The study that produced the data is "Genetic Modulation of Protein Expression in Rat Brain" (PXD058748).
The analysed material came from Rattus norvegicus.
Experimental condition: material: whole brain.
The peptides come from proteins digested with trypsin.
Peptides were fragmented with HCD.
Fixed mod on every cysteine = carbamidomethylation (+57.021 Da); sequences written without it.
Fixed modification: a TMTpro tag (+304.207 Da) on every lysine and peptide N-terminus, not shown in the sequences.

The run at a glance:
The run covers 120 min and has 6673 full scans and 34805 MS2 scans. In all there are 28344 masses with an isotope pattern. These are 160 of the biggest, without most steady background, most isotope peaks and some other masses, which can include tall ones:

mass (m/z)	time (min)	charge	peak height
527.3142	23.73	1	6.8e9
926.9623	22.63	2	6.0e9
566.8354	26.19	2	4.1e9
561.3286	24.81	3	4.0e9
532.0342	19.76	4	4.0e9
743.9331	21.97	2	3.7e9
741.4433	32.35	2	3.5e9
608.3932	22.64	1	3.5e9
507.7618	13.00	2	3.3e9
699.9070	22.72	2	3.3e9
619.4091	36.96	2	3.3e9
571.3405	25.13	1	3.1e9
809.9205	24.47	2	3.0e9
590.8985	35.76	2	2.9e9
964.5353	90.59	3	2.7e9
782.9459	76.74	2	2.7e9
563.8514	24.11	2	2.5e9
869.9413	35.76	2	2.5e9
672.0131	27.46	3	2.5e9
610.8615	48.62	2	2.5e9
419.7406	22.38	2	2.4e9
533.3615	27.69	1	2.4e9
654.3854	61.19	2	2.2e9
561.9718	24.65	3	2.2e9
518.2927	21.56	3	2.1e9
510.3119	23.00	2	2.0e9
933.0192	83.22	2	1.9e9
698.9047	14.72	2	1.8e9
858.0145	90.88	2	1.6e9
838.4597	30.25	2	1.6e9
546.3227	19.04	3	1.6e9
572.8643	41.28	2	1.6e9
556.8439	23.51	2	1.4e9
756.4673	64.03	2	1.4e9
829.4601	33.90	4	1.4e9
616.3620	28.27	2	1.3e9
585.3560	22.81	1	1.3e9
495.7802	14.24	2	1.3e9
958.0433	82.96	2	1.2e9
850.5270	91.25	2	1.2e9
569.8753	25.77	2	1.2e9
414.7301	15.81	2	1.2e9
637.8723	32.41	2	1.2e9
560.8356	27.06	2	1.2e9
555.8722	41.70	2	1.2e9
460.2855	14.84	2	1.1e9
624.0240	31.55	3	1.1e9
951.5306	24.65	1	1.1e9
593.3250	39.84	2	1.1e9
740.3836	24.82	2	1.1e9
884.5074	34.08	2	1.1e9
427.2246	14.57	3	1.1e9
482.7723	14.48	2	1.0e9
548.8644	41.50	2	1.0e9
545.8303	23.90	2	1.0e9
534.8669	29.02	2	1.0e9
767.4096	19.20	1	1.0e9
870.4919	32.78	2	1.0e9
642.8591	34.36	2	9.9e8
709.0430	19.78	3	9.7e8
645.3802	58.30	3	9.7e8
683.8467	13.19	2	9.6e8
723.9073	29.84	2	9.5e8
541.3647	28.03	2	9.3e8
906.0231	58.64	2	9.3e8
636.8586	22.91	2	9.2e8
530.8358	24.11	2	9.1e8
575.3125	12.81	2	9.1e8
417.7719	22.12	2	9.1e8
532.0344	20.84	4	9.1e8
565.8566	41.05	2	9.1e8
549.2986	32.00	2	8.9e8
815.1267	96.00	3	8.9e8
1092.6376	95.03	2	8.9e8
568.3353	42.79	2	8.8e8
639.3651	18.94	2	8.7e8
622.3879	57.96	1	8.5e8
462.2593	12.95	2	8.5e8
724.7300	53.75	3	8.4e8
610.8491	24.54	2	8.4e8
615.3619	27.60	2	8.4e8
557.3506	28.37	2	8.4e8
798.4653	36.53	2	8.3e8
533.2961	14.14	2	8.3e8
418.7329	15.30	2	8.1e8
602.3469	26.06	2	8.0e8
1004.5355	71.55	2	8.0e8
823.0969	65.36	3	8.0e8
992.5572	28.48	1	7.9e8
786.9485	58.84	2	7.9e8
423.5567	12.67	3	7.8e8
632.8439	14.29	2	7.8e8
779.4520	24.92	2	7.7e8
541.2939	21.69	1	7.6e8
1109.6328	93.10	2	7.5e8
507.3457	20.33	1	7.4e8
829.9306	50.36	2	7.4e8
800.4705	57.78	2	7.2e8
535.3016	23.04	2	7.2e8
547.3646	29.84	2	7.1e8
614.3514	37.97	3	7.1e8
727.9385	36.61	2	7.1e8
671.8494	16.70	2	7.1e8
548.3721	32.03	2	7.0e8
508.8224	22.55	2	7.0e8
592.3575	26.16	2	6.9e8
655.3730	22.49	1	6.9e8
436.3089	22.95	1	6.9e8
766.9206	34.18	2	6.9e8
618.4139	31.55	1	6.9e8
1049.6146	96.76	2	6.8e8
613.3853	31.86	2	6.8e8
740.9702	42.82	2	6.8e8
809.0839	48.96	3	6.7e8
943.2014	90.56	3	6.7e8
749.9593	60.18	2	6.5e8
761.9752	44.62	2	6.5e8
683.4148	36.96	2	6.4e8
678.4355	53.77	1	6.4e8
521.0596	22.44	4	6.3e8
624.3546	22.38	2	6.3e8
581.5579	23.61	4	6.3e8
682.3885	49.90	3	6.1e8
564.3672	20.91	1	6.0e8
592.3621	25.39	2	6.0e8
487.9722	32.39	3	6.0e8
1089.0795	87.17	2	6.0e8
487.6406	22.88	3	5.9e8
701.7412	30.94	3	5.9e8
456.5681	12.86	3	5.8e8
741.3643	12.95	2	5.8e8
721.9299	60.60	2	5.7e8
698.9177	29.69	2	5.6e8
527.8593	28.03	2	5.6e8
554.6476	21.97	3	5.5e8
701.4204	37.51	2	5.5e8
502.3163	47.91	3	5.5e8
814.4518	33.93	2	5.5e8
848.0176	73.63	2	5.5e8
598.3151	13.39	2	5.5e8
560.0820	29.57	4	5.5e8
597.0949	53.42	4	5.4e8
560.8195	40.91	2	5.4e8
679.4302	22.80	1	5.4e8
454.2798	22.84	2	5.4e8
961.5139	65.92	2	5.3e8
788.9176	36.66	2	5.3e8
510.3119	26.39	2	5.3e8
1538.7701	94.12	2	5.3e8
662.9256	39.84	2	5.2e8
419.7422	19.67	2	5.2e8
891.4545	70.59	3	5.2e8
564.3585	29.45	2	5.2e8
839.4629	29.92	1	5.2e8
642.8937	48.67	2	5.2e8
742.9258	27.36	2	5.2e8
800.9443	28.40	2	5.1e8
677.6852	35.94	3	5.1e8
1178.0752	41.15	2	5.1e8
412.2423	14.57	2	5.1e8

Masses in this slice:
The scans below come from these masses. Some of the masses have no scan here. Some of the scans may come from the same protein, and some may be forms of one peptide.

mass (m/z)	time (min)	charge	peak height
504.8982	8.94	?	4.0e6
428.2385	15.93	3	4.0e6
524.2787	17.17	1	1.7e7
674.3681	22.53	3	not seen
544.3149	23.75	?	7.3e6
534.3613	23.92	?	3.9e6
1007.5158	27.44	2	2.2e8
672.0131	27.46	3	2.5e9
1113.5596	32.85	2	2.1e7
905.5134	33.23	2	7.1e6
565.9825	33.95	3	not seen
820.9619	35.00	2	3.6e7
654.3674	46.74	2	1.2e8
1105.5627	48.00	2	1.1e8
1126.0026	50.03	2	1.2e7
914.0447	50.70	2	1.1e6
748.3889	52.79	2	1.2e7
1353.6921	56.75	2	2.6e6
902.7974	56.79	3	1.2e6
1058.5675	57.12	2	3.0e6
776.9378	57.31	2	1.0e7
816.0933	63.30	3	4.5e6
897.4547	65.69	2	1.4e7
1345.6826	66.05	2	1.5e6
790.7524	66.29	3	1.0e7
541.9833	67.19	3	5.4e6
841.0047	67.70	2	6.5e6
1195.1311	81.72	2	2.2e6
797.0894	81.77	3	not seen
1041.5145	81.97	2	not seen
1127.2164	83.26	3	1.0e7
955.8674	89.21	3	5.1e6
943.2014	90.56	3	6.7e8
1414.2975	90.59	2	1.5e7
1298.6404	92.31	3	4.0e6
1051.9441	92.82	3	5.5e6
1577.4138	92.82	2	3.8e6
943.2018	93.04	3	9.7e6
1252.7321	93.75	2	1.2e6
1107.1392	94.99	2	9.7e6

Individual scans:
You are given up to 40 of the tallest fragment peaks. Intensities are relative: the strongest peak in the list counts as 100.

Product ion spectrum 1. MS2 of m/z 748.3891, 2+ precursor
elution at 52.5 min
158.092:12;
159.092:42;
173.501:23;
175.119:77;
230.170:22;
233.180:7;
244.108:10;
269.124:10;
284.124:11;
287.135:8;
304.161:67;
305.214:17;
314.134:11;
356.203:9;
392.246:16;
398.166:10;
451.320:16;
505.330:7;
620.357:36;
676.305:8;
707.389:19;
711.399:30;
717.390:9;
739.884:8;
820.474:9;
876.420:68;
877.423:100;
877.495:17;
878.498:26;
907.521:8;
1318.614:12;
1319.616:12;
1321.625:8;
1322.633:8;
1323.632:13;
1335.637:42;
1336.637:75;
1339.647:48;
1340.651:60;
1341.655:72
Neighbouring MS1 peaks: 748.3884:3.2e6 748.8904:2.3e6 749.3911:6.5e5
Peptide: SLDSLGWEER - 0.99
Protein: 4'-phosphopantetheine phosphatase (Pank4, Q923S8)
Ions assigned: [(158.092, "y(1)-NH3"), (159.092, "imm W"), (175.119, "y(1)"), (287.135, "y(2)-NH3"), (304.161, "y(2)"), (305.214, "intact tag"), (392.246, "b(1)"), (505.330, "b(2)"), (620.357, "b(3)"), (676.305, "y(5)"), (707.389, "b(4)"), (820.474, "b(5)"), (876.420, "y(7)"), (877.495, "b(6)")]

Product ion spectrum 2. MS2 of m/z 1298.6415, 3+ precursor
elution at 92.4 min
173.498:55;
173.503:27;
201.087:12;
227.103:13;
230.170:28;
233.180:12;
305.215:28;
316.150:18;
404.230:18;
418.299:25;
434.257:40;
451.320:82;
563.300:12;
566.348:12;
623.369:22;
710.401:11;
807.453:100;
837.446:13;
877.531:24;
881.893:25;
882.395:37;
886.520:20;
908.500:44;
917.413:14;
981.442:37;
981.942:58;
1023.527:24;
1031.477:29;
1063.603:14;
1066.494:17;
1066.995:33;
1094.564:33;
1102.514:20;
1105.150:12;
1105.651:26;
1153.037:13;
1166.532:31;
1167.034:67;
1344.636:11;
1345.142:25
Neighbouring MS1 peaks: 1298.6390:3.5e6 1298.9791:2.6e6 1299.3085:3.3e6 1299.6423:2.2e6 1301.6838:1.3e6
Peptide: EEGGENRDQAQEDAQVAAEILEIADTPSGDK - 0.99
Protein: Annexin A6 (Anxa6, P48037)
Ions assigned: [(201.087, "internal AE"), (305.215, "intact tag"), (404.230, "y(5)++"), (434.257, "b(1)"), (451.320, "y(1)"), (563.300, "b(2)"), (566.348, "y(2)"), (623.369, "y(3)"), (710.401, "y(4)"), (807.453, "y(5)"), (837.446, "y(13)-H2O++"), (881.893, "b(13)++"), (882.395, "b(13)++ iso1"), (908.500, "y(6)"), (917.413, "b(14)++"), (981.442, "b(15)++"), (981.942, "b(15)++ iso1"), (1023.527, "y(7)"), (1066.494, "b(17)++"), (1066.995, "b(17)++ iso1"), (1094.564, "y(8)"), (1166.532, "b(19)++"), (1167.034, "b(19)++ iso1")]

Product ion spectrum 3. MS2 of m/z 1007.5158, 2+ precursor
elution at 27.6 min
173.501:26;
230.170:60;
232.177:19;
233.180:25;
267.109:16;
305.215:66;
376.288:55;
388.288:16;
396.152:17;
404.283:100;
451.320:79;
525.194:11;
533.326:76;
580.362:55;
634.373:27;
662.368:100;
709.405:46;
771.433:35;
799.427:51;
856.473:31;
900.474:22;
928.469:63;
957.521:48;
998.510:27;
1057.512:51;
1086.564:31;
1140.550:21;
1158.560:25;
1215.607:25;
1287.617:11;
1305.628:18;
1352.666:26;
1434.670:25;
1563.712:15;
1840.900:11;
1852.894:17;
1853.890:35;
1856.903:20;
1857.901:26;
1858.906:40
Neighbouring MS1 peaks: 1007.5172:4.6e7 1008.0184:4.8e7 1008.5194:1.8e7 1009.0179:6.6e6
Peptide: VEEHEETFEEK - 0.99
Protein: Neurofilament medium polypeptide (Nefm, P12839)
Ions assigned: [(267.109, "internal EH"), (305.215, "intact tag"), (376.288, "a(1)"), (396.152, "internal EEH"), (404.283, "b(1)"), (451.320, "y(1)"), (525.194, "internal EEHE"), (533.326, "b(2)"), (580.362, "y(2)"), (634.373, "a(3)"), (662.368, "b(3)"), (709.405, "y(3)"), (771.433, "a(4)"), (799.427, "b(4)"), (856.473, "y(4)"), (900.474, "a(5)"), (928.469, "b(5)"), (957.521, "y(5)"), (998.510, "parent-H2O++"), (1057.512, "b(6)"), (1086.564, "y(6)"), (1140.550, "b(7)-H2O"), (1158.560, "b(7)"), (1215.607, "y(7)"), (1287.617, "b(8)-H2O"), (1305.628, "b(8)"), (1352.666, "y(8)"), (1434.670, "b(9)"), (1563.712, "b(10)")]

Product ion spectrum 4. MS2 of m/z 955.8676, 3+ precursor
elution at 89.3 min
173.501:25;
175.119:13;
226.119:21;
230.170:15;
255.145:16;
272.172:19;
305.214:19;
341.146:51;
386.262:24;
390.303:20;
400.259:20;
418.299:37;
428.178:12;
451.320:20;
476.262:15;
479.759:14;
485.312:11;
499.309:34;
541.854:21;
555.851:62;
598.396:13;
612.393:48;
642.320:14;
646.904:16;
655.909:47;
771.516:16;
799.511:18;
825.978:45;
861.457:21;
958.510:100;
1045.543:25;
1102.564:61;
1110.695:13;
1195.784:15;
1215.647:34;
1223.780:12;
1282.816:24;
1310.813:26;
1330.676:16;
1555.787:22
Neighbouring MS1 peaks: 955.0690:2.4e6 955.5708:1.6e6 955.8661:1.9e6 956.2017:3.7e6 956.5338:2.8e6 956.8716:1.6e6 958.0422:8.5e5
Peptide: RQPIPTLLSPQDLGSPGGSALGFPR - 0.99
Protein: SRC kinase signaling inhibitor 1 (Srcin1, A0ABK0LBK2)
Ions assigned: [(175.119, "y(1)"), (226.119, "internal QP"), (255.145, "y(2)-NH3"), (272.172, "y(2)"), (305.214, "intact tag"), (341.146, "internal PQD"), (400.259, "b(4)++"), (428.178, "internal SPQD"), (476.262, "y(4)"), (479.759, "y(10)++"), (499.309, "b(6)++"), (555.851, "b(7)++"), (612.393, "b(8)++"), (646.904, "b(9)-H2O++"), (655.909, "b(9)++"), (771.516, "a(4)"), (799.511, "b(4)"), (825.978, "b(12)++"), (861.457, "y(9)"), (958.510, "y(10)"), (1045.543, "y(11)"), (1102.564, "y(12)"), (1110.695, "b(7)"), (1195.784, "a(8)"), (1215.647, "y(13)"), (1223.780, "b(8)"), (1282.816, "a(9)"), (1310.813, "b(9)"), (1330.676, "y(14)"), (1555.787, "y(16)")]

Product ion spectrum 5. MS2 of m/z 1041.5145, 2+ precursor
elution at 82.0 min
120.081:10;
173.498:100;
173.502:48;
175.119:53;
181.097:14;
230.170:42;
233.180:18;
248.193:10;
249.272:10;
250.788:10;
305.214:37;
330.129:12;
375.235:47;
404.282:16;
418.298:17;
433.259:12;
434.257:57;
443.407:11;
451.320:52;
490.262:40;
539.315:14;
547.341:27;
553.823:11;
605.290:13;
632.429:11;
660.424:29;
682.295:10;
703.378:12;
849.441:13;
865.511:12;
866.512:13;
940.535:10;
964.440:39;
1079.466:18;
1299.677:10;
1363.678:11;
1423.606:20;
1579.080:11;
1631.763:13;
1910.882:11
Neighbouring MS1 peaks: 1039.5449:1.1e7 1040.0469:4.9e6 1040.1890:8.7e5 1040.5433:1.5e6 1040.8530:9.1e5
Peptide: ELIEVDDVMEDDSLR - 0.99
Protein: GPN-loop GTPase 3 (Gpn3, Q6R518)
Ions assigned: [(175.119, "y(1)"), (305.214, "intact tag"), (330.129, "internal VDD"), (375.235, "y(3)"), (434.257, "b(1)"), (490.262, "y(4)"), (547.341, "b(2)"), (605.290, "y(5)"), (632.429, "a(3)"), (660.424, "b(3)"), (964.440, "y(8)"), (1079.466, "y(9)")]

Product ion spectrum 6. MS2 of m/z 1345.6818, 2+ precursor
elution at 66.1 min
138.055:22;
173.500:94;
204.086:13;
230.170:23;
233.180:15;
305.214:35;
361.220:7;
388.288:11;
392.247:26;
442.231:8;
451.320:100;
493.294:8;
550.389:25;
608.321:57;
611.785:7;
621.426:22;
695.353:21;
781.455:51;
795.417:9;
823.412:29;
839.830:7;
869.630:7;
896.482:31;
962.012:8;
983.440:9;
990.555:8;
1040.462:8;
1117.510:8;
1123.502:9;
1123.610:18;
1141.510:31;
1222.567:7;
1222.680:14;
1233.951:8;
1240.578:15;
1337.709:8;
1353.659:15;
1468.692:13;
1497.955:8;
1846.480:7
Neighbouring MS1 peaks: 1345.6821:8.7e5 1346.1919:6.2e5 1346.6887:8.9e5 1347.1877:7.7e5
Peptide: STDSQCGTVIDVNIDCAVK - 0.99
Protein: (E3-independent) E2 ubiquitin-conjugating enzyme (Ube2o, A0A8I6A0W6)
Ions assigned: [(305.214, "intact tag"), (392.247, "b(1)"), (442.231, "internal IDVN"), (451.320, "y(1)"), (493.294, "b(2)"), (550.389, "y(2)"), (608.321, "b(3)"), (621.426, "y(3)"), (695.353, "b(4)"), (781.455, "y(4)"), (795.417, "a(5)"), (823.412, "b(5)"), (896.482, "y(5)"), (983.440, "b(6)"), (1040.462, "b(7)"), (1123.502, "b(8)-H2O"), (1123.610, "y(7)"), (1141.510, "b(8)"), (1222.567, "b(9)-H2O"), (1222.680, "y(8)"), (1240.578, "b(9)"), (1337.709, "y(9)"), (1353.659, "b(10)"), (1468.692, "b(11)")]

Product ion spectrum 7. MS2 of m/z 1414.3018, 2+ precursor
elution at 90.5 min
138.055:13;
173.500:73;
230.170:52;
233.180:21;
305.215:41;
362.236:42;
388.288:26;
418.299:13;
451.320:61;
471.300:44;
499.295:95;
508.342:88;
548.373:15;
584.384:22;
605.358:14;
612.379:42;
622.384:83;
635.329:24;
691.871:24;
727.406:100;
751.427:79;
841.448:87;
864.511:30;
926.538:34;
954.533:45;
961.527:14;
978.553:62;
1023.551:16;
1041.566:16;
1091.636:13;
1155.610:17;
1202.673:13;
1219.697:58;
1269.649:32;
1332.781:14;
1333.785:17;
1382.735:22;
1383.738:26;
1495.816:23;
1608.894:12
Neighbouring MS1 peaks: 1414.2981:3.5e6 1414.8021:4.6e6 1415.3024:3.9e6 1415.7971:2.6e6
Peptide: GHLDNISNNLLIGAINIENGK - 0.99
Protein: Aconitate hydratase, mitochondrial (Aco2, Q9ER34)
Ions assigned: [(305.215, "intact tag"), (362.236, "b(1)"), (451.320, "y(1)"), (471.300, "a(2)"), (499.295, "b(2)"), (508.342, "y(2)"), (584.384, "a(3)"), (605.358, "y(3)-NH3"), (612.379, "b(3)"), (622.384, "y(3)"), (691.871, "b(10)++"), (727.406, "b(4)"), (751.427, "y(4)"), (841.448, "b(5)"), (864.511, "y(5)"), (926.538, "a(6)"), (954.533, "b(6)"), (961.527, "y(6)-NH3"), (978.553, "y(6)"), (1023.551, "b(7)-H2O"), (1041.566, "b(7)"), (1091.636, "y(7)"), (1155.610, "b(8)"), (1202.673, "y(9)-NH3"), (1219.697, "y(9)"), (1269.649, "b(9)"), (1332.781, "y(10)"), (1333.785, "y(10) iso1"), (1382.735, "b(10)"), (1383.738, "b(10) iso1"), (1495.816, "b(11)"), (1608.894, "b(12)")]

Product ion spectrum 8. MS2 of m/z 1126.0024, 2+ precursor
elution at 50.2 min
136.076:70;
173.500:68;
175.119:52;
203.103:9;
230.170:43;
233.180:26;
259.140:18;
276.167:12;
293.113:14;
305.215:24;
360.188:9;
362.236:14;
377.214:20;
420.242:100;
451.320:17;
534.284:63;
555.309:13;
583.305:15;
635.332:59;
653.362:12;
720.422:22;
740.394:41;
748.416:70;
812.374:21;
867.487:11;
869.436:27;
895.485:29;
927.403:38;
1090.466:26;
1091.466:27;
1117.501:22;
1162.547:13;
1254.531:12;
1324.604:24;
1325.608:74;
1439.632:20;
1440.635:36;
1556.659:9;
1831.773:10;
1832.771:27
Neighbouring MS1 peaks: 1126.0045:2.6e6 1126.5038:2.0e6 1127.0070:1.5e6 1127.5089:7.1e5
Peptide: DYNDDYYEESYLTTR - 0.99
Protein: Emerin (Emd, Q63190)
Ions assigned: [(136.076, "imm Y"), (175.119, "y(1)"), (203.103, "internal TT"), (259.140, "y(2)-NH3"), (276.167, "y(2)"), (293.113, "internal YE"), (305.215, "intact tag"), (360.188, "y(3)-NH3"), (377.214, "y(3)"), (420.242, "b(1)"), (555.309, "a(2)"), (583.305, "b(2)"), (653.362, "y(5)"), (740.394, "y(6)"), (812.374, "b(4)"), (869.436, "y(7)"), (927.403, "b(5)"), (1090.466, "b(6)"), (1091.466, "b(6) iso1"), (1117.501, "parent-NH3++"), (1324.604, "y(10)"), (1439.632, "y(11)"), (1831.773, "y(14)")]

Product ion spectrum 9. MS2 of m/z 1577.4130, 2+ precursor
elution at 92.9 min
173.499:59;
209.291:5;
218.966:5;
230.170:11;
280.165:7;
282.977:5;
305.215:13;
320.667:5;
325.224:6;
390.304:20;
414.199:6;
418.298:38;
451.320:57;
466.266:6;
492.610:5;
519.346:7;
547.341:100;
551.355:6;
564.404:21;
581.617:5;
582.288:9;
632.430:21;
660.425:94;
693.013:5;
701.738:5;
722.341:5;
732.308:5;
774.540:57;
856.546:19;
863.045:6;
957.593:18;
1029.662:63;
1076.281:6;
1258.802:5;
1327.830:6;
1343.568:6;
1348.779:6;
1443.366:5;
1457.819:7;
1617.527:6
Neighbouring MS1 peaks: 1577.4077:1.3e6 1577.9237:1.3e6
Peptide: IEIPVTPTSQSVPSSPSIPGTPILK - 0.90
Protein: mRNA (2'-O-methyladenosine-N(6)-)-methyltransferase (Pcif1, A6JXC6)
Ions assigned: [(305.215, "intact tag"), (390.304, "a(1)"), (414.199, "internal PTSQ"), (418.298, "b(1)"), (451.320, "y(1)"), (466.266, "internal PGTPI"), (519.346, "a(2)"), (547.341, "b(2)"), (564.404, "y(2)"), (632.430, "a(3)"), (660.425, "b(3)"), (774.540, "y(4)"), (856.546, "b(5)"), (957.593, "b(6)"), (1029.662, "y(7)"), (1457.819, "b(11)")]

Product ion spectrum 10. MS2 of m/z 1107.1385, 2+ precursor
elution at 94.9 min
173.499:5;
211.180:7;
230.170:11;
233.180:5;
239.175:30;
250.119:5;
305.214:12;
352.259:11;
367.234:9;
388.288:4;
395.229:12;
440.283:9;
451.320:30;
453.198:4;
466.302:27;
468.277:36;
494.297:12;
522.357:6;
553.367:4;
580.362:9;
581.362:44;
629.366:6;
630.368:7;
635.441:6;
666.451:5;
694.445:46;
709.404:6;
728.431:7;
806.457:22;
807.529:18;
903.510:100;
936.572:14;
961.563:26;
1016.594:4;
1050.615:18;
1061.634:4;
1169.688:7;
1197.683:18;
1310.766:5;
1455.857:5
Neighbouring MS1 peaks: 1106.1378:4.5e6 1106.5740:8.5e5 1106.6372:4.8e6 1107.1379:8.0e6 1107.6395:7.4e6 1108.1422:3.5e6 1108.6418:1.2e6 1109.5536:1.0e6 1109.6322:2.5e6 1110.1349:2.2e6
Peptide: YLIIENFIPPEEK - 0.99
Protein: Kinesin-like protein KIF3C (Kif3c, O55165)
Ions assigned: [(305.214, "intact tag"), (440.283, "a(1)"), (451.320, "y(1)"), (453.198, "internal PPEE"), (468.277, "b(1)"), (553.367, "a(2)"), (580.362, "y(2)"), (581.362, "b(2)"), (666.451, "a(3)"), (694.445, "b(3)"), (709.404, "y(3)"), (806.457, "y(4)"), (807.529, "b(4)"), (903.510, "y(5)"), (936.572, "b(5)"), (1016.594, "y(6)"), (1050.615, "b(6)"), (1169.688, "a(7)"), (1197.683, "b(7)"), (1310.766, "b(8)")]

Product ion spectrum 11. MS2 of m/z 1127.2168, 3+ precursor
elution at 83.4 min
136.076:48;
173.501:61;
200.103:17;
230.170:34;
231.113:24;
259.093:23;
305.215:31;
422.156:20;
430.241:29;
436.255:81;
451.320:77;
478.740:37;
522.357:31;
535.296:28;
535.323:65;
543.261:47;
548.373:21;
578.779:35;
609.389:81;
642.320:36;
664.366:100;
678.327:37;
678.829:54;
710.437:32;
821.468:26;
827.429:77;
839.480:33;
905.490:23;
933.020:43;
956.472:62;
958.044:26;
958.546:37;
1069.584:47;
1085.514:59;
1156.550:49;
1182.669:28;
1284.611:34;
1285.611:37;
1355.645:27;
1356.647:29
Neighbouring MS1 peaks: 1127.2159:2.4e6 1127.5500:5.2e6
Peptide: MVEYEEAQAYADDNSLLFM[Oxidation]ETSAK - 0.90
Protein: small monomeric GTPase (Rab5b, F7F3T1)
Ions assigned: [(136.076, "imm Y"), (200.103, "internal AQ"), (259.093, "internal EE"), (305.215, "intact tag"), (422.156, "internal EYE"), (436.255, "b(1)"), (451.320, "y(1)"), (522.357, "y(2)"), (535.323, "b(2)"), (609.389, "y(3)"), (664.366, "b(3)"), (710.437, "y(4)"), (821.468, "y(5)-H2O"), (827.429, "b(4)"), (839.480, "y(5)"), (956.472, "b(5)"), (1069.584, "y(7)-CH4SO"), (1085.514, "b(6)"), (1156.550, "b(7)"), (1182.669, "y(8)-CH4SO"), (1284.611, "b(8)"), (1285.611, "b(8) iso1"), (1355.645, "b(9)"), (1356.647, "b(9) iso1")]

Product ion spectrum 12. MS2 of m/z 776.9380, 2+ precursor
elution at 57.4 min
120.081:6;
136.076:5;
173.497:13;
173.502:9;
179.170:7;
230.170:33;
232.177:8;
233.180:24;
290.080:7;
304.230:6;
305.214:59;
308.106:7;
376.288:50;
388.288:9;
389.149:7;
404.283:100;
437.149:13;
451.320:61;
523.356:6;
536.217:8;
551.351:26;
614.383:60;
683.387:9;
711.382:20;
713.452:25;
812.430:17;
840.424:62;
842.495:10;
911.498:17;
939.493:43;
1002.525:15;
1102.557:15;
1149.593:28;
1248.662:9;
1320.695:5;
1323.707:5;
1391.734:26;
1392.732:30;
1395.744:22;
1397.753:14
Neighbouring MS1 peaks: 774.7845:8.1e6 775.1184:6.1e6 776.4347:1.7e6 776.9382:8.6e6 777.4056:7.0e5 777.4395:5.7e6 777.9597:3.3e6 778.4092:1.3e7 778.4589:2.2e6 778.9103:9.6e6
Peptide: VFCEVYK - 0.99
Protein: Gamma-aminobutyric acid type B receptor subunit 1 (Gabbr1, Q9Z0U4)
Ions assigned: [(120.081, "imm F"), (136.076, "imm Y"), (290.080, "internal CE"), (305.214, "intact tag"), (308.106, "internal FC"), (376.288, "a(1)"), (389.149, "internal CEV"), (404.283, "b(1)"), (437.149, "internal FCE"), (451.320, "y(1)"), (523.356, "a(2)"), (536.217, "internal FCEV"), (551.351, "b(2)"), (614.383, "y(2)"), (683.387, "a(3)"), (711.382, "b(3)"), (713.452, "y(3)"), (812.430, "a(4)"), (840.424, "b(4)"), (842.495, "y(4)"), (911.498, "a(5)"), (939.493, "b(5)"), (1002.525, "y(5)"), (1102.557, "b(6)"), (1149.593, "y(6)")]

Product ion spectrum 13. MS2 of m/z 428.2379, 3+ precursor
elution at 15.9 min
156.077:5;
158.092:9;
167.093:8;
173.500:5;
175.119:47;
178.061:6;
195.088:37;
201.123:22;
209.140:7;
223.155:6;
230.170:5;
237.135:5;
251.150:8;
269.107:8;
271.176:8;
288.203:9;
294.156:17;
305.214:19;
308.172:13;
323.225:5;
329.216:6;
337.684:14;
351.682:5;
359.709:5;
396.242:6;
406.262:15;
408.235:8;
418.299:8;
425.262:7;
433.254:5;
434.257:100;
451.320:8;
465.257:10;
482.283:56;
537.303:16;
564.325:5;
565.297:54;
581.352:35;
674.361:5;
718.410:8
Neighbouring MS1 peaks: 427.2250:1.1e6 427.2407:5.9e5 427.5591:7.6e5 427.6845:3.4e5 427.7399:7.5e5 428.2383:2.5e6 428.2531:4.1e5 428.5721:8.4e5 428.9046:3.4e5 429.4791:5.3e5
Peptide: EMHVGHLR - 0.99
Protein: Arginine--tRNA ligase, cytoplasmic (Rars1, P40329)
Ions assigned: [(158.092, "y(1)-NH3"), (167.093, "internal GH-CO"), (175.119, "y(1)"), (195.088, "internal GH"), (209.140, "internal HV-CO"), (223.155, "internal HL-CO"), (237.135, "internal HV"), (251.150, "internal HL"), (269.107, "internal MH"), (271.176, "y(2)-NH3"), (288.203, "y(2)"), (294.156, "internal HVG"), (305.214, "intact tag"), (308.172, "internal GHL"), (351.682, "b(3)++"), (359.709, "y(6)++"), (406.262, "a(1)"), (408.235, "y(3)-NH3"), (425.262, "y(3)"), (434.257, "b(1)"), (465.257, "y(4)-NH3"), (482.283, "y(4)"), (537.303, "a(2)"), (564.325, "y(5)-NH3"), (565.297, "b(2)"), (581.352, "y(5)"), (674.361, "a(3)"), (718.410, "y(6)")]

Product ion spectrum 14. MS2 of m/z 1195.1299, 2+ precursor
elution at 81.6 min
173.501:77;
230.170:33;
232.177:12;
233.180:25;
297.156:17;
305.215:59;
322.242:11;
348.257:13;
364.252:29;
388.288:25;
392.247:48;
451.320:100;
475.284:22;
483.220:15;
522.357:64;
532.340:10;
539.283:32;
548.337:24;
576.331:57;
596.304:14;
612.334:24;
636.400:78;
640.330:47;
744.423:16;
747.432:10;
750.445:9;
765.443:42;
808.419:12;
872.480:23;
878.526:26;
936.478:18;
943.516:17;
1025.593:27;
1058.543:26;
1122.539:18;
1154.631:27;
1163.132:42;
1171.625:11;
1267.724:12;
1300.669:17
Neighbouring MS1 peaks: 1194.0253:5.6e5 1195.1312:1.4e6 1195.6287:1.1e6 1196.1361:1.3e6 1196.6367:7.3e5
Peptide: SM[Oxidation]TPAQADLEFLENAK - 0.99
Protein: Protein 4.1 (Epb41, A6ISR5)
Ions assigned: [(297.156, "internal PAQ"), (305.215, "intact tag"), (364.252, "a(1)"), (392.247, "b(1)"), (451.320, "y(1)"), (475.284, "b(2)-CH4SO"), (483.220, "internal PAQAD"), (522.357, "y(2)"), (539.283, "b(2)"), (576.331, "b(3)-CH4SO"), (596.304, "internal PAQADL"), (612.334, "a(3)"), (636.400, "y(3)"), (640.330, "b(3)"), (744.423, "b(5)-CH4SO"), (747.432, "y(4)-H2O"), (765.443, "y(4)"), (808.419, "b(5)"), (872.480, "b(6)-CH4SO"), (878.526, "y(5)"), (936.478, "b(6)"), (943.516, "b(7)-CH4SO"), (1025.593, "y(6)"), (1058.543, "b(8)-CH4SO"), (1122.539, "b(8)"), (1154.631, "y(7)"), (1163.132, "parent-CH4SO++"), (1171.625, "b(9)-CH4SO"), (1267.724, "y(8)"), (1300.669, "b(10)-CH4SO")]

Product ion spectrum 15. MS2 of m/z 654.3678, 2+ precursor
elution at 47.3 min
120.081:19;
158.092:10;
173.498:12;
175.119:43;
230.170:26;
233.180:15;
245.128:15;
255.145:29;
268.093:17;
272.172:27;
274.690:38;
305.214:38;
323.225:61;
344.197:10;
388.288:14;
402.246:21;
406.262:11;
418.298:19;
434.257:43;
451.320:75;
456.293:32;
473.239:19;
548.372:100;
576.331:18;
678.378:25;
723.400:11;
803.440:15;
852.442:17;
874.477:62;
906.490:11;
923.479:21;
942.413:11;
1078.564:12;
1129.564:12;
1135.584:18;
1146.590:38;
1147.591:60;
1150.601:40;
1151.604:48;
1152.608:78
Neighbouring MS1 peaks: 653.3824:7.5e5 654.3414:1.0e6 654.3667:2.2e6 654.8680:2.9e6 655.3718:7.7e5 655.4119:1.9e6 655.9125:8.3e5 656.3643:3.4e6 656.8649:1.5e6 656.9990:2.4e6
Peptide: EPFVELNR - 0.95
Protein: Required for meiotic nuclear division 5 homolog A (Rmnd5a, A0ABK0M194)
Ions assigned: [(120.081, "imm F"), (158.092, "y(1)-NH3"), (175.119, "y(1)"), (305.214, "intact tag"), (344.197, "internal PFV"), (402.246, "y(3)"), (406.262, "a(1)"), (434.257, "b(1)"), (473.239, "internal PFVE"), (678.378, "b(3)"), (874.477, "y(7)"), (906.490, "b(5)")]

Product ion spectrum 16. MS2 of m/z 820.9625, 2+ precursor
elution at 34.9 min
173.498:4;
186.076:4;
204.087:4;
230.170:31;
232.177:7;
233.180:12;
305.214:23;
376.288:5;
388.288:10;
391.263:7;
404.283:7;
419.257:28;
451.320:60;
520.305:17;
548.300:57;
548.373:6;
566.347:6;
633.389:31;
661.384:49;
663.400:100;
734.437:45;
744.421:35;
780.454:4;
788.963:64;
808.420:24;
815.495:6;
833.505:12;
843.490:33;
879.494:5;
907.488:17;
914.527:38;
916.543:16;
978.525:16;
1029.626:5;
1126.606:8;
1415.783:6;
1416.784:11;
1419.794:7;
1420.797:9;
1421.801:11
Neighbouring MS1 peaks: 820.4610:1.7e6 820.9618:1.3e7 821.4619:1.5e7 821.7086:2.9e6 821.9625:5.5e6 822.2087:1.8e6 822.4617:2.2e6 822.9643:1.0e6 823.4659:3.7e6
Peptide: NEIM[Oxidation]VAPDK - 0.99
Protein: Dynein light chain roadblock-type 1 (Dynlrb1, P62628)
Ions assigned: [(305.214, "intact tag"), (391.263, "a(1)"), (419.257, "b(1)"), (451.320, "y(1)"), (520.305, "a(2)"), (548.300, "b(2)"), (566.347, "y(2)"), (633.389, "a(3)"), (661.384, "b(3)"), (663.400, "y(3)"), (734.437, "y(4)"), (744.421, "b(4)-CH4SO"), (788.963, "parent-CH4SO++"), (808.420, "b(4)"), (815.495, "y(5)-H2O"), (833.505, "y(5)"), (843.490, "b(5)-CH4SO"), (879.494, "a(5)"), (907.488, "b(5)"), (914.527, "b(6)-CH4SO"), (916.543, "y(6)-CH4SO"), (978.525, "b(6)"), (1029.626, "y(7)-CH4SO"), (1126.606, "b(8)-CH4SO")]

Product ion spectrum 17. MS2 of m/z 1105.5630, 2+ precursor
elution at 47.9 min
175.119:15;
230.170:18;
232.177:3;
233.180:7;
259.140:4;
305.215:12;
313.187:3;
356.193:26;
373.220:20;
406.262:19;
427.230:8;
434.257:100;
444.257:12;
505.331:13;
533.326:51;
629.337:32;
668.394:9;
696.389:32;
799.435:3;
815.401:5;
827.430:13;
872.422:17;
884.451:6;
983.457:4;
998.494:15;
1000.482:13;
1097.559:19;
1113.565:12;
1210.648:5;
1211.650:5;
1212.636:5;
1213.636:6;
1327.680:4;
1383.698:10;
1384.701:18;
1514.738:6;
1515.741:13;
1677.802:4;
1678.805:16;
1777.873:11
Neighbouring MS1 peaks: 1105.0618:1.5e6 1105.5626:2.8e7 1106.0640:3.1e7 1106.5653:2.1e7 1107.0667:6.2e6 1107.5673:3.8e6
Peptide: EVYMGNVIQGGEGQAPTR - 0.99
Protein: Acetyl-CoA acetyltransferase, mitochondrial (Acat1, P17764)
Ions assigned: [(175.119, "y(1)"), (259.140, "y(2)-NH3"), (305.215, "intact tag"), (356.193, "y(3)-NH3"), (373.220, "y(3)"), (406.262, "a(1)"), (427.230, "y(4)-NH3"), (434.257, "b(1)"), (444.257, "y(4)"), (505.331, "a(2)"), (533.326, "b(2)"), (629.337, "y(6)"), (668.394, "a(3)"), (696.389, "b(3)"), (799.435, "a(4)"), (815.401, "y(8)"), (827.430, "b(4)"), (872.422, "y(9)"), (884.451, "b(5)"), (983.457, "y(10)-NH3"), (998.494, "b(6)"), (1000.482, "y(10)"), (1097.559, "b(7)"), (1113.565, "y(11)"), (1210.648, "b(8)"), (1211.650, "b(8) iso1"), (1212.636, "y(12)"), (1213.636, "y(12) iso1"), (1383.698, "y(14)"), (1514.738, "y(15)"), (1677.802, "y(16)")]

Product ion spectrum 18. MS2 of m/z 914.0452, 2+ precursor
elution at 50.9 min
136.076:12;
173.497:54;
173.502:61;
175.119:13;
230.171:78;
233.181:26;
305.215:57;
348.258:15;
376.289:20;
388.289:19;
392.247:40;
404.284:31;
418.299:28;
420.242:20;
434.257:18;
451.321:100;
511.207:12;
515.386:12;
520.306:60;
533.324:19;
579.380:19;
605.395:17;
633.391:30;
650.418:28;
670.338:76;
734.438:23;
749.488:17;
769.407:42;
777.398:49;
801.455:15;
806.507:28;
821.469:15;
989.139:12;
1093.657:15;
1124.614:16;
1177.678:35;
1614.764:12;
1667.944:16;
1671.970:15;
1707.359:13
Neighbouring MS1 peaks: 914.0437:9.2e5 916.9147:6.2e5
Peptide: SQLTSLSGVAQK - 0.99
Protein: F-box only protein 25 (Fbxo25, Q641X7)
Ions assigned: [(305.215, "intact tag"), (392.247, "b(1)"), (451.321, "y(1)"), (520.306, "b(2)"), (579.380, "y(2)"), (605.395, "a(3)"), (633.391, "b(3)"), (650.418, "y(3)"), (734.438, "b(4)"), (749.488, "y(4)"), (806.507, "y(5)"), (821.469, "b(5)"), (1093.657, "y(8)"), (1177.678, "b(9)")]

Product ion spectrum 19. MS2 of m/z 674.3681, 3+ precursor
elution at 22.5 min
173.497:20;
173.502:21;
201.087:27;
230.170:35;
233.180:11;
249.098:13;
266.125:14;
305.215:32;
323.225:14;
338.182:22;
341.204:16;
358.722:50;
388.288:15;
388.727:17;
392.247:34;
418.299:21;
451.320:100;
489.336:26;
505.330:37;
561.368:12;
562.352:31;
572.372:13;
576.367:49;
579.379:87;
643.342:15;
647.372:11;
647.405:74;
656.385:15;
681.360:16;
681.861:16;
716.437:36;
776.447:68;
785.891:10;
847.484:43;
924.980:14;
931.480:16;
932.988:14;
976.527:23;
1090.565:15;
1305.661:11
Peptide: SLAAEAENSQHQK - 0.99
Protein: Protein 4.1 (Epb41, A6ISR5)
Ions assigned: [(201.087, "internal AE"), (266.125, "internal QH"), (305.215, "intact tag"), (358.722, "y(3)++"), (392.247, "b(1)"), (451.320, "y(1)"), (505.330, "b(2)"), (561.368, "y(2)-H2O"), (562.352, "y(2)-NH3"), (576.367, "b(3)"), (579.379, "y(2)"), (647.405, "b(4)"), (716.437, "y(3)"), (776.447, "b(5)"), (785.891, "b(12)++"), (847.484, "b(6)"), (976.527, "b(7)"), (1090.565, "b(8)"), (1305.661, "b(10)")]

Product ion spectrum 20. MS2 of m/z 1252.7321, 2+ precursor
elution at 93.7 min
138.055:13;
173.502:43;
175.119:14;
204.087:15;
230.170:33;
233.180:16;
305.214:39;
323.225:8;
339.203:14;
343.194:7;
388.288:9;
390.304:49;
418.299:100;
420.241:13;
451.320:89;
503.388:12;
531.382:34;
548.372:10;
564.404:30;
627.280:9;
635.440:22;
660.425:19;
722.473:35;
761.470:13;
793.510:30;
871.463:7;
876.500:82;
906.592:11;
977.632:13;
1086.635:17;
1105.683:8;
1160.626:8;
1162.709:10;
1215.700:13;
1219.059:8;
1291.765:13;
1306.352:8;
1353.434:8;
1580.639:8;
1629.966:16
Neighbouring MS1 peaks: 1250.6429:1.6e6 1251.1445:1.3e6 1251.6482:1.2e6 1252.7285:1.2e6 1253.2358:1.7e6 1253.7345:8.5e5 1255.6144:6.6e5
Peptide: ILETDPLQQGQALASALK - 0.99
Protein: G protein nucleolar 3 like (Gnl3l, D3ZMZ9)
Ions assigned: [(305.214, "intact tag"), (339.203, "internal PLQ"), (390.304, "a(1)"), (418.299, "b(1)"), (451.320, "y(1)"), (503.388, "a(2)"), (531.382, "b(2)"), (564.404, "y(2)"), (635.440, "y(3)"), (660.425, "b(3)"), (722.473, "y(4)"), (761.470, "b(4)"), (793.510, "y(5)"), (876.500, "b(5)"), (906.592, "y(6)"), (977.632, "y(7)"), (1086.635, "b(7)"), (1105.683, "y(8)"), (1162.709, "y(9)")]

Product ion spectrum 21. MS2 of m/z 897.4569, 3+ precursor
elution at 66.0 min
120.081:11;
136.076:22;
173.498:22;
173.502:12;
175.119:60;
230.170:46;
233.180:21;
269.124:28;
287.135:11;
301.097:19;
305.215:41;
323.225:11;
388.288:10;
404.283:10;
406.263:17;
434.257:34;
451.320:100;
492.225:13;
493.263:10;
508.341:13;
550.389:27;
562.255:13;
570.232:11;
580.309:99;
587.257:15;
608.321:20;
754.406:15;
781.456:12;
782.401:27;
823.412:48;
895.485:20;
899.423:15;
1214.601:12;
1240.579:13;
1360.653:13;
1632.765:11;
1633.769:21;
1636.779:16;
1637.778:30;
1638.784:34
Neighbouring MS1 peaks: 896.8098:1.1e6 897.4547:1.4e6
Same neutral mass as scan 6, at another charge and at about the same time. Recurring here: scan 6's b(3), b(5), b(9), y(1), y(2) and y(4).
Peptide: STDSQCGTVIDVNIDCAVK - 0.90
Protein: (E3-independent) E2 ubiquitin-conjugating enzyme (Ube2o, A0A8I6A0W6)
Ions assigned: [(305.215, "intact tag"), (451.320, "y(1)"), (550.389, "y(2)"), (608.321, "b(3)"), (781.456, "y(4)"), (823.412, "b(5)"), (1240.579, "b(9)")]
Probable second peptide in the scan: EQGYIFGDYIER (2+), giving y(1) 175.119, y(4) 580.309, b(4) 782.401, b(5) 895.485, y(7) 899.423, b(8) 1214.601, y(11) 1360.653

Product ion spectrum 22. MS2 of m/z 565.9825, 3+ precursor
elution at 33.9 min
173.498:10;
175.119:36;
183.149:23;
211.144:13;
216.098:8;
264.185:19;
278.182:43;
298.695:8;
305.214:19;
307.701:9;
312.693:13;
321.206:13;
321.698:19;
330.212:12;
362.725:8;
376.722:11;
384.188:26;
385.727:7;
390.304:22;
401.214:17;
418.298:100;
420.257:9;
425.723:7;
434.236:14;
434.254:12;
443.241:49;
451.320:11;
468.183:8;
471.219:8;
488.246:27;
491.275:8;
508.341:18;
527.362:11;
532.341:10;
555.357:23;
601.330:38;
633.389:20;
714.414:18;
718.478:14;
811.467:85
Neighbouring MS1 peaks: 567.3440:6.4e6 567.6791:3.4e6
Peptide: LHSQDPLLSPER - 0.99
Protein: Shisa family member 6 (Shisa6, A0A8I6AEE6)
Ions assigned: [(175.119, "y(1)"), (183.149, "internal PL-CO"), (211.144, "internal PL"), (216.098, "internal SQ"), (278.182, "b(2)++"), (305.214, "intact tag"), (312.693, "b(3)-H2O++"), (321.698, "b(3)++"), (376.722, "b(4)-H2O++"), (384.188, "y(3)-NH3"), (385.727, "b(4)++"), (390.304, "a(1)"), (401.214, "y(3)"), (418.298, "b(1)"), (434.236, "b(5)-H2O++"), (443.241, "b(5)++"), (468.183, "internal HSQD"), (471.219, "y(4)-NH3"), (488.246, "y(4)"), (527.362, "a(2)"), (555.357, "b(2)"), (601.330, "y(5)"), (714.414, "y(6)"), (811.467, "y(7)")]

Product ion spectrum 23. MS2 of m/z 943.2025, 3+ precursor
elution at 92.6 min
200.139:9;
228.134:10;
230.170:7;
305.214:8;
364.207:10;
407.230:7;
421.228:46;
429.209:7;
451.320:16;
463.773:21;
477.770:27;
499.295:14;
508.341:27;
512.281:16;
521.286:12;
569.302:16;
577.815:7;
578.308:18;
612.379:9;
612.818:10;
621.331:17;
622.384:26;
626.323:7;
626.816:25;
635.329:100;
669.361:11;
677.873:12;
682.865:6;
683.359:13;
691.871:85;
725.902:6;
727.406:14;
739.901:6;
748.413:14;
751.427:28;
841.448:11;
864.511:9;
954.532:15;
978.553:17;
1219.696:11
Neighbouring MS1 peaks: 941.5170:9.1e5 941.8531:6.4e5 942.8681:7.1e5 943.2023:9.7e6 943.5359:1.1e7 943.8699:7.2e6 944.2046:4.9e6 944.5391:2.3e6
Same neutral mass as scan 7, in a different charge state, but 2 min later. The peaks in common include scan 7's b(10)++, y(1), y(2), y(3), y(4), y(5), y(6) and y(9).
Peptide: GHLDNISNNLLIGAINIENGK - 0.99
Protein: Aconitate hydratase, mitochondrial (Aco2, Q9ER34)
Ions assigned: [(200.139, "internal NI-CO"), (228.134, "internal NI"), (305.214, "intact tag"), (364.207, "b(4)++"), (421.228, "b(5)++"), (429.209, "internal NISN"), (451.320, "y(1)"), (477.770, "b(6)++"), (499.295, "b(2)"), (508.341, "y(2)"), (512.281, "b(7)-H2O++"), (521.286, "b(7)++"), (569.302, "b(8)-H2O++"), (578.308, "b(8)++"), (612.379, "b(3)"), (622.384, "y(3)"), (626.323, "b(9)-H2O++"), (626.816, "b(9)-NH3++"), (635.329, "b(9)++"), (682.865, "b(10)-H2O++"), (683.359, "b(10)-NH3++"), (691.871, "b(10)++"), (727.406, "b(4)"), (739.901, "b(11)-NH3++"), (748.413, "b(11)++"), (751.427, "y(4)"), (841.448, "b(5)"), (864.511, "y(5)"), (954.532, "b(6)"), (978.553, "y(6)"), (1219.696, "y(9)")]

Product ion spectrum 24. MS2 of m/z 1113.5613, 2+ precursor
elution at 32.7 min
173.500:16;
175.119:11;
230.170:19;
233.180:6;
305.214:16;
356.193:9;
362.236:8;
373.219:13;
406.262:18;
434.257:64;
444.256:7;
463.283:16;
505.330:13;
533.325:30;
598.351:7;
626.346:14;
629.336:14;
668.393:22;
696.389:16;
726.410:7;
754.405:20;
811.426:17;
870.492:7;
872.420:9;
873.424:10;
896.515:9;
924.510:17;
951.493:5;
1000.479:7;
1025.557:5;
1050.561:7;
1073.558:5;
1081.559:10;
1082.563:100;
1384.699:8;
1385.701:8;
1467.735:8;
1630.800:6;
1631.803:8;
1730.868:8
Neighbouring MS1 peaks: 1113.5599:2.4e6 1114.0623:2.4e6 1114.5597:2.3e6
Against scan 17, this peptide measures about 16.00 Da heavier. Recurring here: that scan's b(2), b(3), y(1), y(3), y(4), y(6), y(9) and y(10).
Peptide: EVYM[Oxidation]GNVIQGGEGQAPTR - 0.99
Protein: Acetyl-CoA acetyltransferase, mitochondrial (Acat1, P17764)
Ions assigned: [(175.119, "y(1)"), (305.214, "intact tag"), (356.193, "y(3)-NH3"), (373.219, "y(3)"), (406.262, "a(1)"), (434.257, "b(1)"), (444.256, "y(4)"), (505.330, "a(2)"), (533.325, "b(2)"), (629.336, "y(6)"), (668.393, "a(3)"), (696.389, "b(3)"), (872.420, "y(9)"), (1000.479, "y(10)"), (1081.559, "parent-CH4SO++")]

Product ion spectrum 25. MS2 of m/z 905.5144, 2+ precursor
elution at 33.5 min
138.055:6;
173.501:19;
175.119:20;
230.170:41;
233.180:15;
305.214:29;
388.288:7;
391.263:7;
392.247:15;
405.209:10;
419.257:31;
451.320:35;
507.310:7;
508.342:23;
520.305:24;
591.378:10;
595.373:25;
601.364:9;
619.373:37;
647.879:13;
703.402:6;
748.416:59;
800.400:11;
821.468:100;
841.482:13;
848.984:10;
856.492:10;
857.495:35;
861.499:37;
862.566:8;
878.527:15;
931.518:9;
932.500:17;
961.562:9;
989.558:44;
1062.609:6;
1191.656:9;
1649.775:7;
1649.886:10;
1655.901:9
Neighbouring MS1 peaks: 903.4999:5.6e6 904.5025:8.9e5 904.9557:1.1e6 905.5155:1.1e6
Peptide: NTVELQPESGK - 0.99
Protein: Protein phosphatase 1G (Ppm1g, F1LNI5)
Ions assigned: [(305.214, "intact tag"), (391.263, "a(1)"), (419.257, "b(1)"), (451.320, "y(1)"), (508.342, "y(2)"), (520.305, "b(2)"), (591.378, "a(3)"), (595.373, "y(3)"), (601.364, "b(3)-H2O"), (619.373, "b(3)"), (748.416, "b(4)"), (821.468, "y(5)"), (861.499, "b(5)"), (931.518, "y(6)-H2O"), (932.500, "y(6)-NH3"), (961.562, "a(6)"), (989.558, "b(6)"), (1062.609, "y(7)"), (1191.656, "y(8)")]

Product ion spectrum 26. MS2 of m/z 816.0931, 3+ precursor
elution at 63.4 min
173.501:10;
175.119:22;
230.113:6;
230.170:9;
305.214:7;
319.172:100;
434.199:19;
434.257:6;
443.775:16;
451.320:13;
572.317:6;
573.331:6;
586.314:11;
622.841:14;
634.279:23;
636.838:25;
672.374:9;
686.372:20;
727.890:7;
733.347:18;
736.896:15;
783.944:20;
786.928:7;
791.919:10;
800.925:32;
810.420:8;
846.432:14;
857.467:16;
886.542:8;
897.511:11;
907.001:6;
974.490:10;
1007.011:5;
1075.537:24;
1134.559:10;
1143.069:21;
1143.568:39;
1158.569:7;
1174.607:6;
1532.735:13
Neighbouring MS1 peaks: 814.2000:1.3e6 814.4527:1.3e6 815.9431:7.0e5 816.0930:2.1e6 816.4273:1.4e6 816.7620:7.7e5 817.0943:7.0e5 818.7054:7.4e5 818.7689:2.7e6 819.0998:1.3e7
Peptide: ERPNLPCTVTQLVAEDGSR - 0.99
Protein: TraB domain containing (Trabd, A0ABK0M1Y9)
Ions assigned: [(175.119, "y(1)"), (230.113, "internal TQ"), (305.214, "intact tag"), (319.172, "y(3)"), (434.199, "y(4)"), (434.257, "b(1)"), (573.331, "b(2)-NH3"), (586.314, "b(7)++"), (634.279, "y(6)"), (636.838, "b(8)++"), (686.372, "b(9)++"), (727.890, "b(10)-H2O++"), (733.347, "y(7)"), (736.896, "b(10)++"), (791.919, "b(11)-H2O++"), (800.925, "b(11)++"), (810.420, "parent-NH3+++"), (846.432, "y(8)"), (857.467, "b(12)++"), (897.511, "b(5)-NH3"), (907.001, "b(13)++"), (974.490, "y(9)"), (1007.011, "y(18)++"), (1075.537, "y(10)"), (1174.607, "y(11)"), (1532.735, "y(14)")]

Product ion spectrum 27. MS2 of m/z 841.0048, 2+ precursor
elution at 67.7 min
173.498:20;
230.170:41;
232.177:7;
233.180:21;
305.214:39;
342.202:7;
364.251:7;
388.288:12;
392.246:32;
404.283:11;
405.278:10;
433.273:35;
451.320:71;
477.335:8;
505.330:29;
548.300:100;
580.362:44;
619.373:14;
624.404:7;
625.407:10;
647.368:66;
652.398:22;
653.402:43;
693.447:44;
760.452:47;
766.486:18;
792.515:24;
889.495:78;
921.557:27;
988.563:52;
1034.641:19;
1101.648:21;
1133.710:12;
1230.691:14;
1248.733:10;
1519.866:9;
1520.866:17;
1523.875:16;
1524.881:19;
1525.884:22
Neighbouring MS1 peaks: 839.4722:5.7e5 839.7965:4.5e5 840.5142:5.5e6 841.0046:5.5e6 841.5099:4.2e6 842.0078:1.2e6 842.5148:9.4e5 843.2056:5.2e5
Peptide: QDVIEVIEK - 0.99
Protein: DNA-directed RNA polymerase subunit (Polr2a, D4A5A6)
Ions assigned: [(305.214, "intact tag"), (342.202, "internal VIE"), (405.278, "a(1)"), (433.273, "b(1)"), (451.320, "y(1)"), (548.300, "b(2)"), (580.362, "y(2)"), (619.373, "a(3)"), (647.368, "b(3)"), (693.447, "y(3)"), (760.452, "b(4)"), (792.515, "y(4)"), (889.495, "b(5)"), (921.557, "y(5)"), (988.563, "b(6)"), (1034.641, "y(6)"), (1101.648, "b(7)"), (1133.710, "y(7)"), (1230.691, "b(8)"), (1248.733, "y(8)")]

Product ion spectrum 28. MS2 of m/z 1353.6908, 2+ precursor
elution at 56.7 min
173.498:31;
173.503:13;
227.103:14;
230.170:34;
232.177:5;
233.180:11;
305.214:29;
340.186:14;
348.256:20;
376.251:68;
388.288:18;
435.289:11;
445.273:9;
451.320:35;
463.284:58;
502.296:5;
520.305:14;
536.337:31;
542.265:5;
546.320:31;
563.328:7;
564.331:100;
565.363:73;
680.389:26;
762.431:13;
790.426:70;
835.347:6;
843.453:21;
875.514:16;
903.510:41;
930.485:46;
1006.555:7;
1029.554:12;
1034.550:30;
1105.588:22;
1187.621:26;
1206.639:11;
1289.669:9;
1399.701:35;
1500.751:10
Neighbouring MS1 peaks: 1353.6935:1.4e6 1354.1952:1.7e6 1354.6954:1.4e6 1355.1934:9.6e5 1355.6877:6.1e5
Peptide: ASTPEIMATTPDGTVSYDNK - 0.99
Protein: FRY microtubule binding protein (Fry, A0A096MKB4)
Ions assigned: [(227.103, "internal PE"), (305.214, "intact tag"), (340.186, "internal PEI"), (348.256, "a(1)"), (376.251, "b(1)"), (435.289, "a(2)"), (445.273, "b(2)-H2O"), (451.320, "y(1)"), (463.284, "b(2)"), (536.337, "a(3)"), (542.265, "internal PEIMA"), (546.320, "b(3)-H2O"), (564.331, "b(3)"), (565.363, "y(2)"), (680.389, "y(3)"), (762.431, "a(5)"), (790.426, "b(5)"), (843.453, "y(4)"), (875.514, "a(6)"), (903.510, "b(6)"), (930.485, "y(5)"), (1006.555, "a(7)"), (1029.554, "y(6)"), (1034.550, "b(7)"), (1105.588, "b(8)"), (1187.621, "y(8)"), (1206.639, "b(9)"), (1289.669, "b(10)-H2O"), (1399.701, "y(10)"), (1500.751, "y(11)")]

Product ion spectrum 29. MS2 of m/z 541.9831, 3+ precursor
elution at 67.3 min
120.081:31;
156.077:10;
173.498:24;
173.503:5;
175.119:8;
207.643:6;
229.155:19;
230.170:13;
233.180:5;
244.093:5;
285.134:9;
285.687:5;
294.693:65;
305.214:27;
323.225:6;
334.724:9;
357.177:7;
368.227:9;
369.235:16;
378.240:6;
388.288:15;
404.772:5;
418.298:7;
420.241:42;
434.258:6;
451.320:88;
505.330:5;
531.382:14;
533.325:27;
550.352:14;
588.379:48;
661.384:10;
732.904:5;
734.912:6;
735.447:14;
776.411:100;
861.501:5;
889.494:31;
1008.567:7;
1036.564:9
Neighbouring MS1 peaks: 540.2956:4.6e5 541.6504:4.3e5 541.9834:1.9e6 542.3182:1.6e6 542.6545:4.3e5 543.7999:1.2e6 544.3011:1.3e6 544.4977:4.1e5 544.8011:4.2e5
Peptide: DLQDLFHK - 0.99
Protein: EF-hand calcium binding domain 14 (Efcab14, A0A8I5ZLM3)
Ions assigned: [(120.081, "imm F"), (244.093, "internal QD"), (285.134, "internal FH"), (294.693, "y(2)++"), (305.214, "intact tag"), (357.177, "internal LQD"), (368.227, "y(3)++"), (420.241, "b(1)"), (451.320, "y(1)"), (505.330, "a(2)"), (533.325, "b(2)"), (588.379, "y(2)"), (661.384, "b(3)"), (735.447, "y(3)"), (776.411, "b(4)"), (861.501, "a(5)"), (889.494, "b(5)"), (1008.567, "a(6)"), (1036.564, "b(6)")]

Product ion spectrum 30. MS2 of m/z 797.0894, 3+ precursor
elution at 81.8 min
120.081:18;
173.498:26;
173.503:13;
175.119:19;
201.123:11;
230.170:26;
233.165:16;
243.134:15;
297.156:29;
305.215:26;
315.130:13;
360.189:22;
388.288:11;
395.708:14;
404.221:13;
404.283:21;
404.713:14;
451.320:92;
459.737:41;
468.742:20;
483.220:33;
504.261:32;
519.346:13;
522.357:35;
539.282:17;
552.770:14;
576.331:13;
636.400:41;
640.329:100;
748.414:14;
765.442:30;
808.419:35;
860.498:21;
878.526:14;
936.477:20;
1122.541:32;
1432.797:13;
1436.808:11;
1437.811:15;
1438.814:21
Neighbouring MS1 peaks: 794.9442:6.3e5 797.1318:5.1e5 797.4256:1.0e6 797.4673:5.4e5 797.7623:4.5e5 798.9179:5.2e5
The same neutral mass as scan 14, in a different charge state and at about the same time. Shared peaks include scan 14's b(5), b(6), b(8), y(1), y(2), y(3), y(4) and y(5).
Peptide: SM[Oxidation]TPAQADLEFLENAK - 0.99
Protein: Protein 4.1 (Epb41, A6ISR5)
Ions assigned: [(120.081, "imm F"), (243.134, "internal LE"), (297.156, "internal PAQ"), (305.215, "intact tag"), (315.130, "internal QAD"), (451.320, "y(1)"), (483.220, "internal PAQAD"), (522.357, "y(2)"), (539.282, "b(2)"), (576.331, "b(3)-CH4SO"), (636.400, "y(3)"), (640.329, "b(3)"), (748.414, "y(4)-NH3"), (765.442, "y(4)"), (808.419, "b(5)"), (878.526, "y(5)"), (936.477, "b(6)"), (1122.541, "b(8)")]

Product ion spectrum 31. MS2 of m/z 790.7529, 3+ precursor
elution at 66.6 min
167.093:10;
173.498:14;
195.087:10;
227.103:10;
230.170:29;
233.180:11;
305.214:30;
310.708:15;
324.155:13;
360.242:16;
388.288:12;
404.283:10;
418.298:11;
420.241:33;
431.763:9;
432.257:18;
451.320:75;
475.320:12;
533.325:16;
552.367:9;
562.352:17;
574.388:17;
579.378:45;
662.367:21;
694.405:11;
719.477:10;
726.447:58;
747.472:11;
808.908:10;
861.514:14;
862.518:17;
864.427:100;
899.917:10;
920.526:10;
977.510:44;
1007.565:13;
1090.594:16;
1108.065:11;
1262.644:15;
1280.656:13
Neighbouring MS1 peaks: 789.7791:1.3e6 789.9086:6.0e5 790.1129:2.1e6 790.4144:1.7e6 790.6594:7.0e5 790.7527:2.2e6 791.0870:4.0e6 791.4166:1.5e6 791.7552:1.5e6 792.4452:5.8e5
Peptide: DLESDIIGDTSGHFQK - 0.99
Protein: Annexin A6 (Anxa6, P48037)
Ions assigned: [(167.093, "internal GH-CO"), (195.087, "internal GH"), (305.214, "intact tag"), (420.241, "b(1)"), (432.257, "y(4)++"), (451.320, "y(1)"), (533.325, "b(2)"), (562.352, "y(2)-NH3"), (579.378, "y(2)"), (662.367, "b(3)"), (726.447, "y(3)"), (864.427, "b(5)"), (920.526, "y(5)"), (977.510, "b(6)"), (1007.565, "y(6)"), (1090.594, "b(7)"), (1262.644, "b(9)"), (1280.656, "y(9)")]

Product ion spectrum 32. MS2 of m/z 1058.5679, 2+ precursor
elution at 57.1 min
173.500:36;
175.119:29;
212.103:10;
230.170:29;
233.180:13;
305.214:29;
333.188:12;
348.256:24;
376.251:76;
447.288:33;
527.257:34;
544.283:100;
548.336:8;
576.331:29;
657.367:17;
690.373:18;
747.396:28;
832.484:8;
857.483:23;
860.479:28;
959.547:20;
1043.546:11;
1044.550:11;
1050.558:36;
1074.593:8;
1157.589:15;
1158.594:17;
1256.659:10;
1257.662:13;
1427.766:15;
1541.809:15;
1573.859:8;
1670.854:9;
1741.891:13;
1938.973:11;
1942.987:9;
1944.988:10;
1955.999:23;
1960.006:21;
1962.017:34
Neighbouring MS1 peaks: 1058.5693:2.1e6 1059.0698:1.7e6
Peptide: AAENGLVNGESLIPNGTR - 0.99
Protein: Actin-histidine N-methyltransferase (Setd3, G3V6U9)
Ions assigned: [(175.119, "y(1)"), (212.103, "internal PN"), (305.214, "intact tag"), (333.188, "y(3)"), (348.256, "a(1)"), (376.251, "b(1)"), (447.288, "b(2)"), (527.257, "y(5)-NH3"), (544.283, "y(5)"), (548.336, "a(3)"), (576.331, "b(3)"), (657.367, "y(6)"), (690.373, "b(4)"), (747.396, "b(5)"), (832.484, "a(6)"), (857.483, "y(8)"), (860.479, "b(6)"), (959.547, "b(7)"), (1043.546, "y(10)"), (1044.550, "y(10) iso1"), (1157.589, "y(11)"), (1158.594, "y(11) iso1"), (1256.659, "y(12)"), (1257.662, "y(12) iso1")]

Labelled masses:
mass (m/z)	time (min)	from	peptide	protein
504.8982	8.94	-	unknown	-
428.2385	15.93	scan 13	EMHVGHLR	Rars1
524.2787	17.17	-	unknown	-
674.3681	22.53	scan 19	SLAAEAENSQHQK	Epb41
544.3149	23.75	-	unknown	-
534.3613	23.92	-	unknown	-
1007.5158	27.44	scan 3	VEEHEETFEEK	Nefm
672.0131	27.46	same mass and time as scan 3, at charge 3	VEEHEETFEEK	Nefm
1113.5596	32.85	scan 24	EVYM[Oxidation]GNVIQGGEGQAPTR	Acat1
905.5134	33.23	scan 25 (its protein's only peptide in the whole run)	NTVELQPESGK	Ppm1g (rests on one peptide)
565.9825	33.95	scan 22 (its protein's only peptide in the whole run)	LHSQDPLLSPER	Shisa6 (rests on one peptide)
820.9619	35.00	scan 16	NEIM[Oxidation]VAPDK	Dynlrb1
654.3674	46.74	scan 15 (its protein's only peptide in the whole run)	EPFVELNR	Rmnd5a (rests on one peptide)
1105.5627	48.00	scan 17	EVYMGNVIQGGEGQAPTR	Acat1
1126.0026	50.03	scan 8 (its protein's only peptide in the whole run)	DYNDDYYEESYLTTR	Emd (rests on one peptide)
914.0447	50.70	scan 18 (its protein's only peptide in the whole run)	SQLTSLSGVAQK	Fbxo25 (rests on one peptide)
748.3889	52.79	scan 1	SLDSLGWEER	Pank4
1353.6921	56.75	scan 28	ASTPEIMATTPDGTVSYDNK	Fry
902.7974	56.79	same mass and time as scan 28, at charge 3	ASTPEIMATTPDGTVSYDNK	Fry
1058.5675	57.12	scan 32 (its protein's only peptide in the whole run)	AAENGLVNGESLIPNGTR	Setd3 (rests on one peptide)
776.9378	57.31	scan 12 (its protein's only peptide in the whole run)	VFCEVYK	Gabbr1 (rests on one peptide)
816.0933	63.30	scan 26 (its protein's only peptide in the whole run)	ERPNLPCTVTQLVAEDGSR	Trabd (rests on one peptide)
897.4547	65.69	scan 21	STDSQCGTVIDVNIDCAVK	Ube2o
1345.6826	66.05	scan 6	STDSQCGTVIDVNIDCAVK	Ube2o
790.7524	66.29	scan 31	DLESDIIGDTSGHFQK	Anxa6
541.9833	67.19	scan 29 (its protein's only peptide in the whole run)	DLQDLFHK	Efcab14 (rests on one peptide)
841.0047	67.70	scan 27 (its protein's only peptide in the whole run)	QDVIEVIEK	Polr2a (rests on one peptide)
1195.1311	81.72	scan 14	SM[Oxidation]TPAQADLEFLENAK	Epb41
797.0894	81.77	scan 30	SM[Oxidation]TPAQADLEFLENAK	Epb41
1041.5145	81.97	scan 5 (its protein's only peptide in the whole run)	ELIEVDDVMEDDSLR	Gpn3 (rests on one peptide)
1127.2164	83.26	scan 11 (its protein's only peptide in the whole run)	MVEYEEAQAYADDNSLLFM[Oxidation]ETSAK	Rab5b (rests on one peptide)
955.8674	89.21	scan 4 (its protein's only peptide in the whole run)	RQPIPTLLSPQDLGSPGGSALGFPR	Srcin1 (rests on one peptide)
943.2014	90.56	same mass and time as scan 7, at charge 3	GHLDNISNNLLIGAINIENGK	Aco2
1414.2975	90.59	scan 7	GHLDNISNNLLIGAINIENGK	Aco2
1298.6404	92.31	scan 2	EEGGENRDQAQEDAQVAAEILEIADTPSGDK	Anxa6
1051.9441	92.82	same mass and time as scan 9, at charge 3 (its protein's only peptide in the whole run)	IEIPVTPTSQSVPSSPSIPGTPILK	Pcif1 (rests on one peptide)
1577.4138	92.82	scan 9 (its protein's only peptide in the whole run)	IEIPVTPTSQSVPSSPSIPGTPILK	Pcif1 (rests on one peptide)
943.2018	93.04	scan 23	GHLDNISNNLLIGAINIENGK	Aco2
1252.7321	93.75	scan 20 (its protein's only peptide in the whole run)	ILETDPLQQGQALASALK	Gnl3l (rests on one peptide)
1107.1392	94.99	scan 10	YLIIENFIPPEEK	Kif3c

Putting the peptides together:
- Scans 2 and 31: 2 peptides of Annexin A6 (Anxa6, P48037). These scans cover residues 141-156 and 510-540 of its 673 residues.
- Scans 14, 19 and 30: 2 peptides of Protein 4.1 (Epb41, A6ISR5). These scans cover residues 26-38 and 395-410 of its 1028 residues.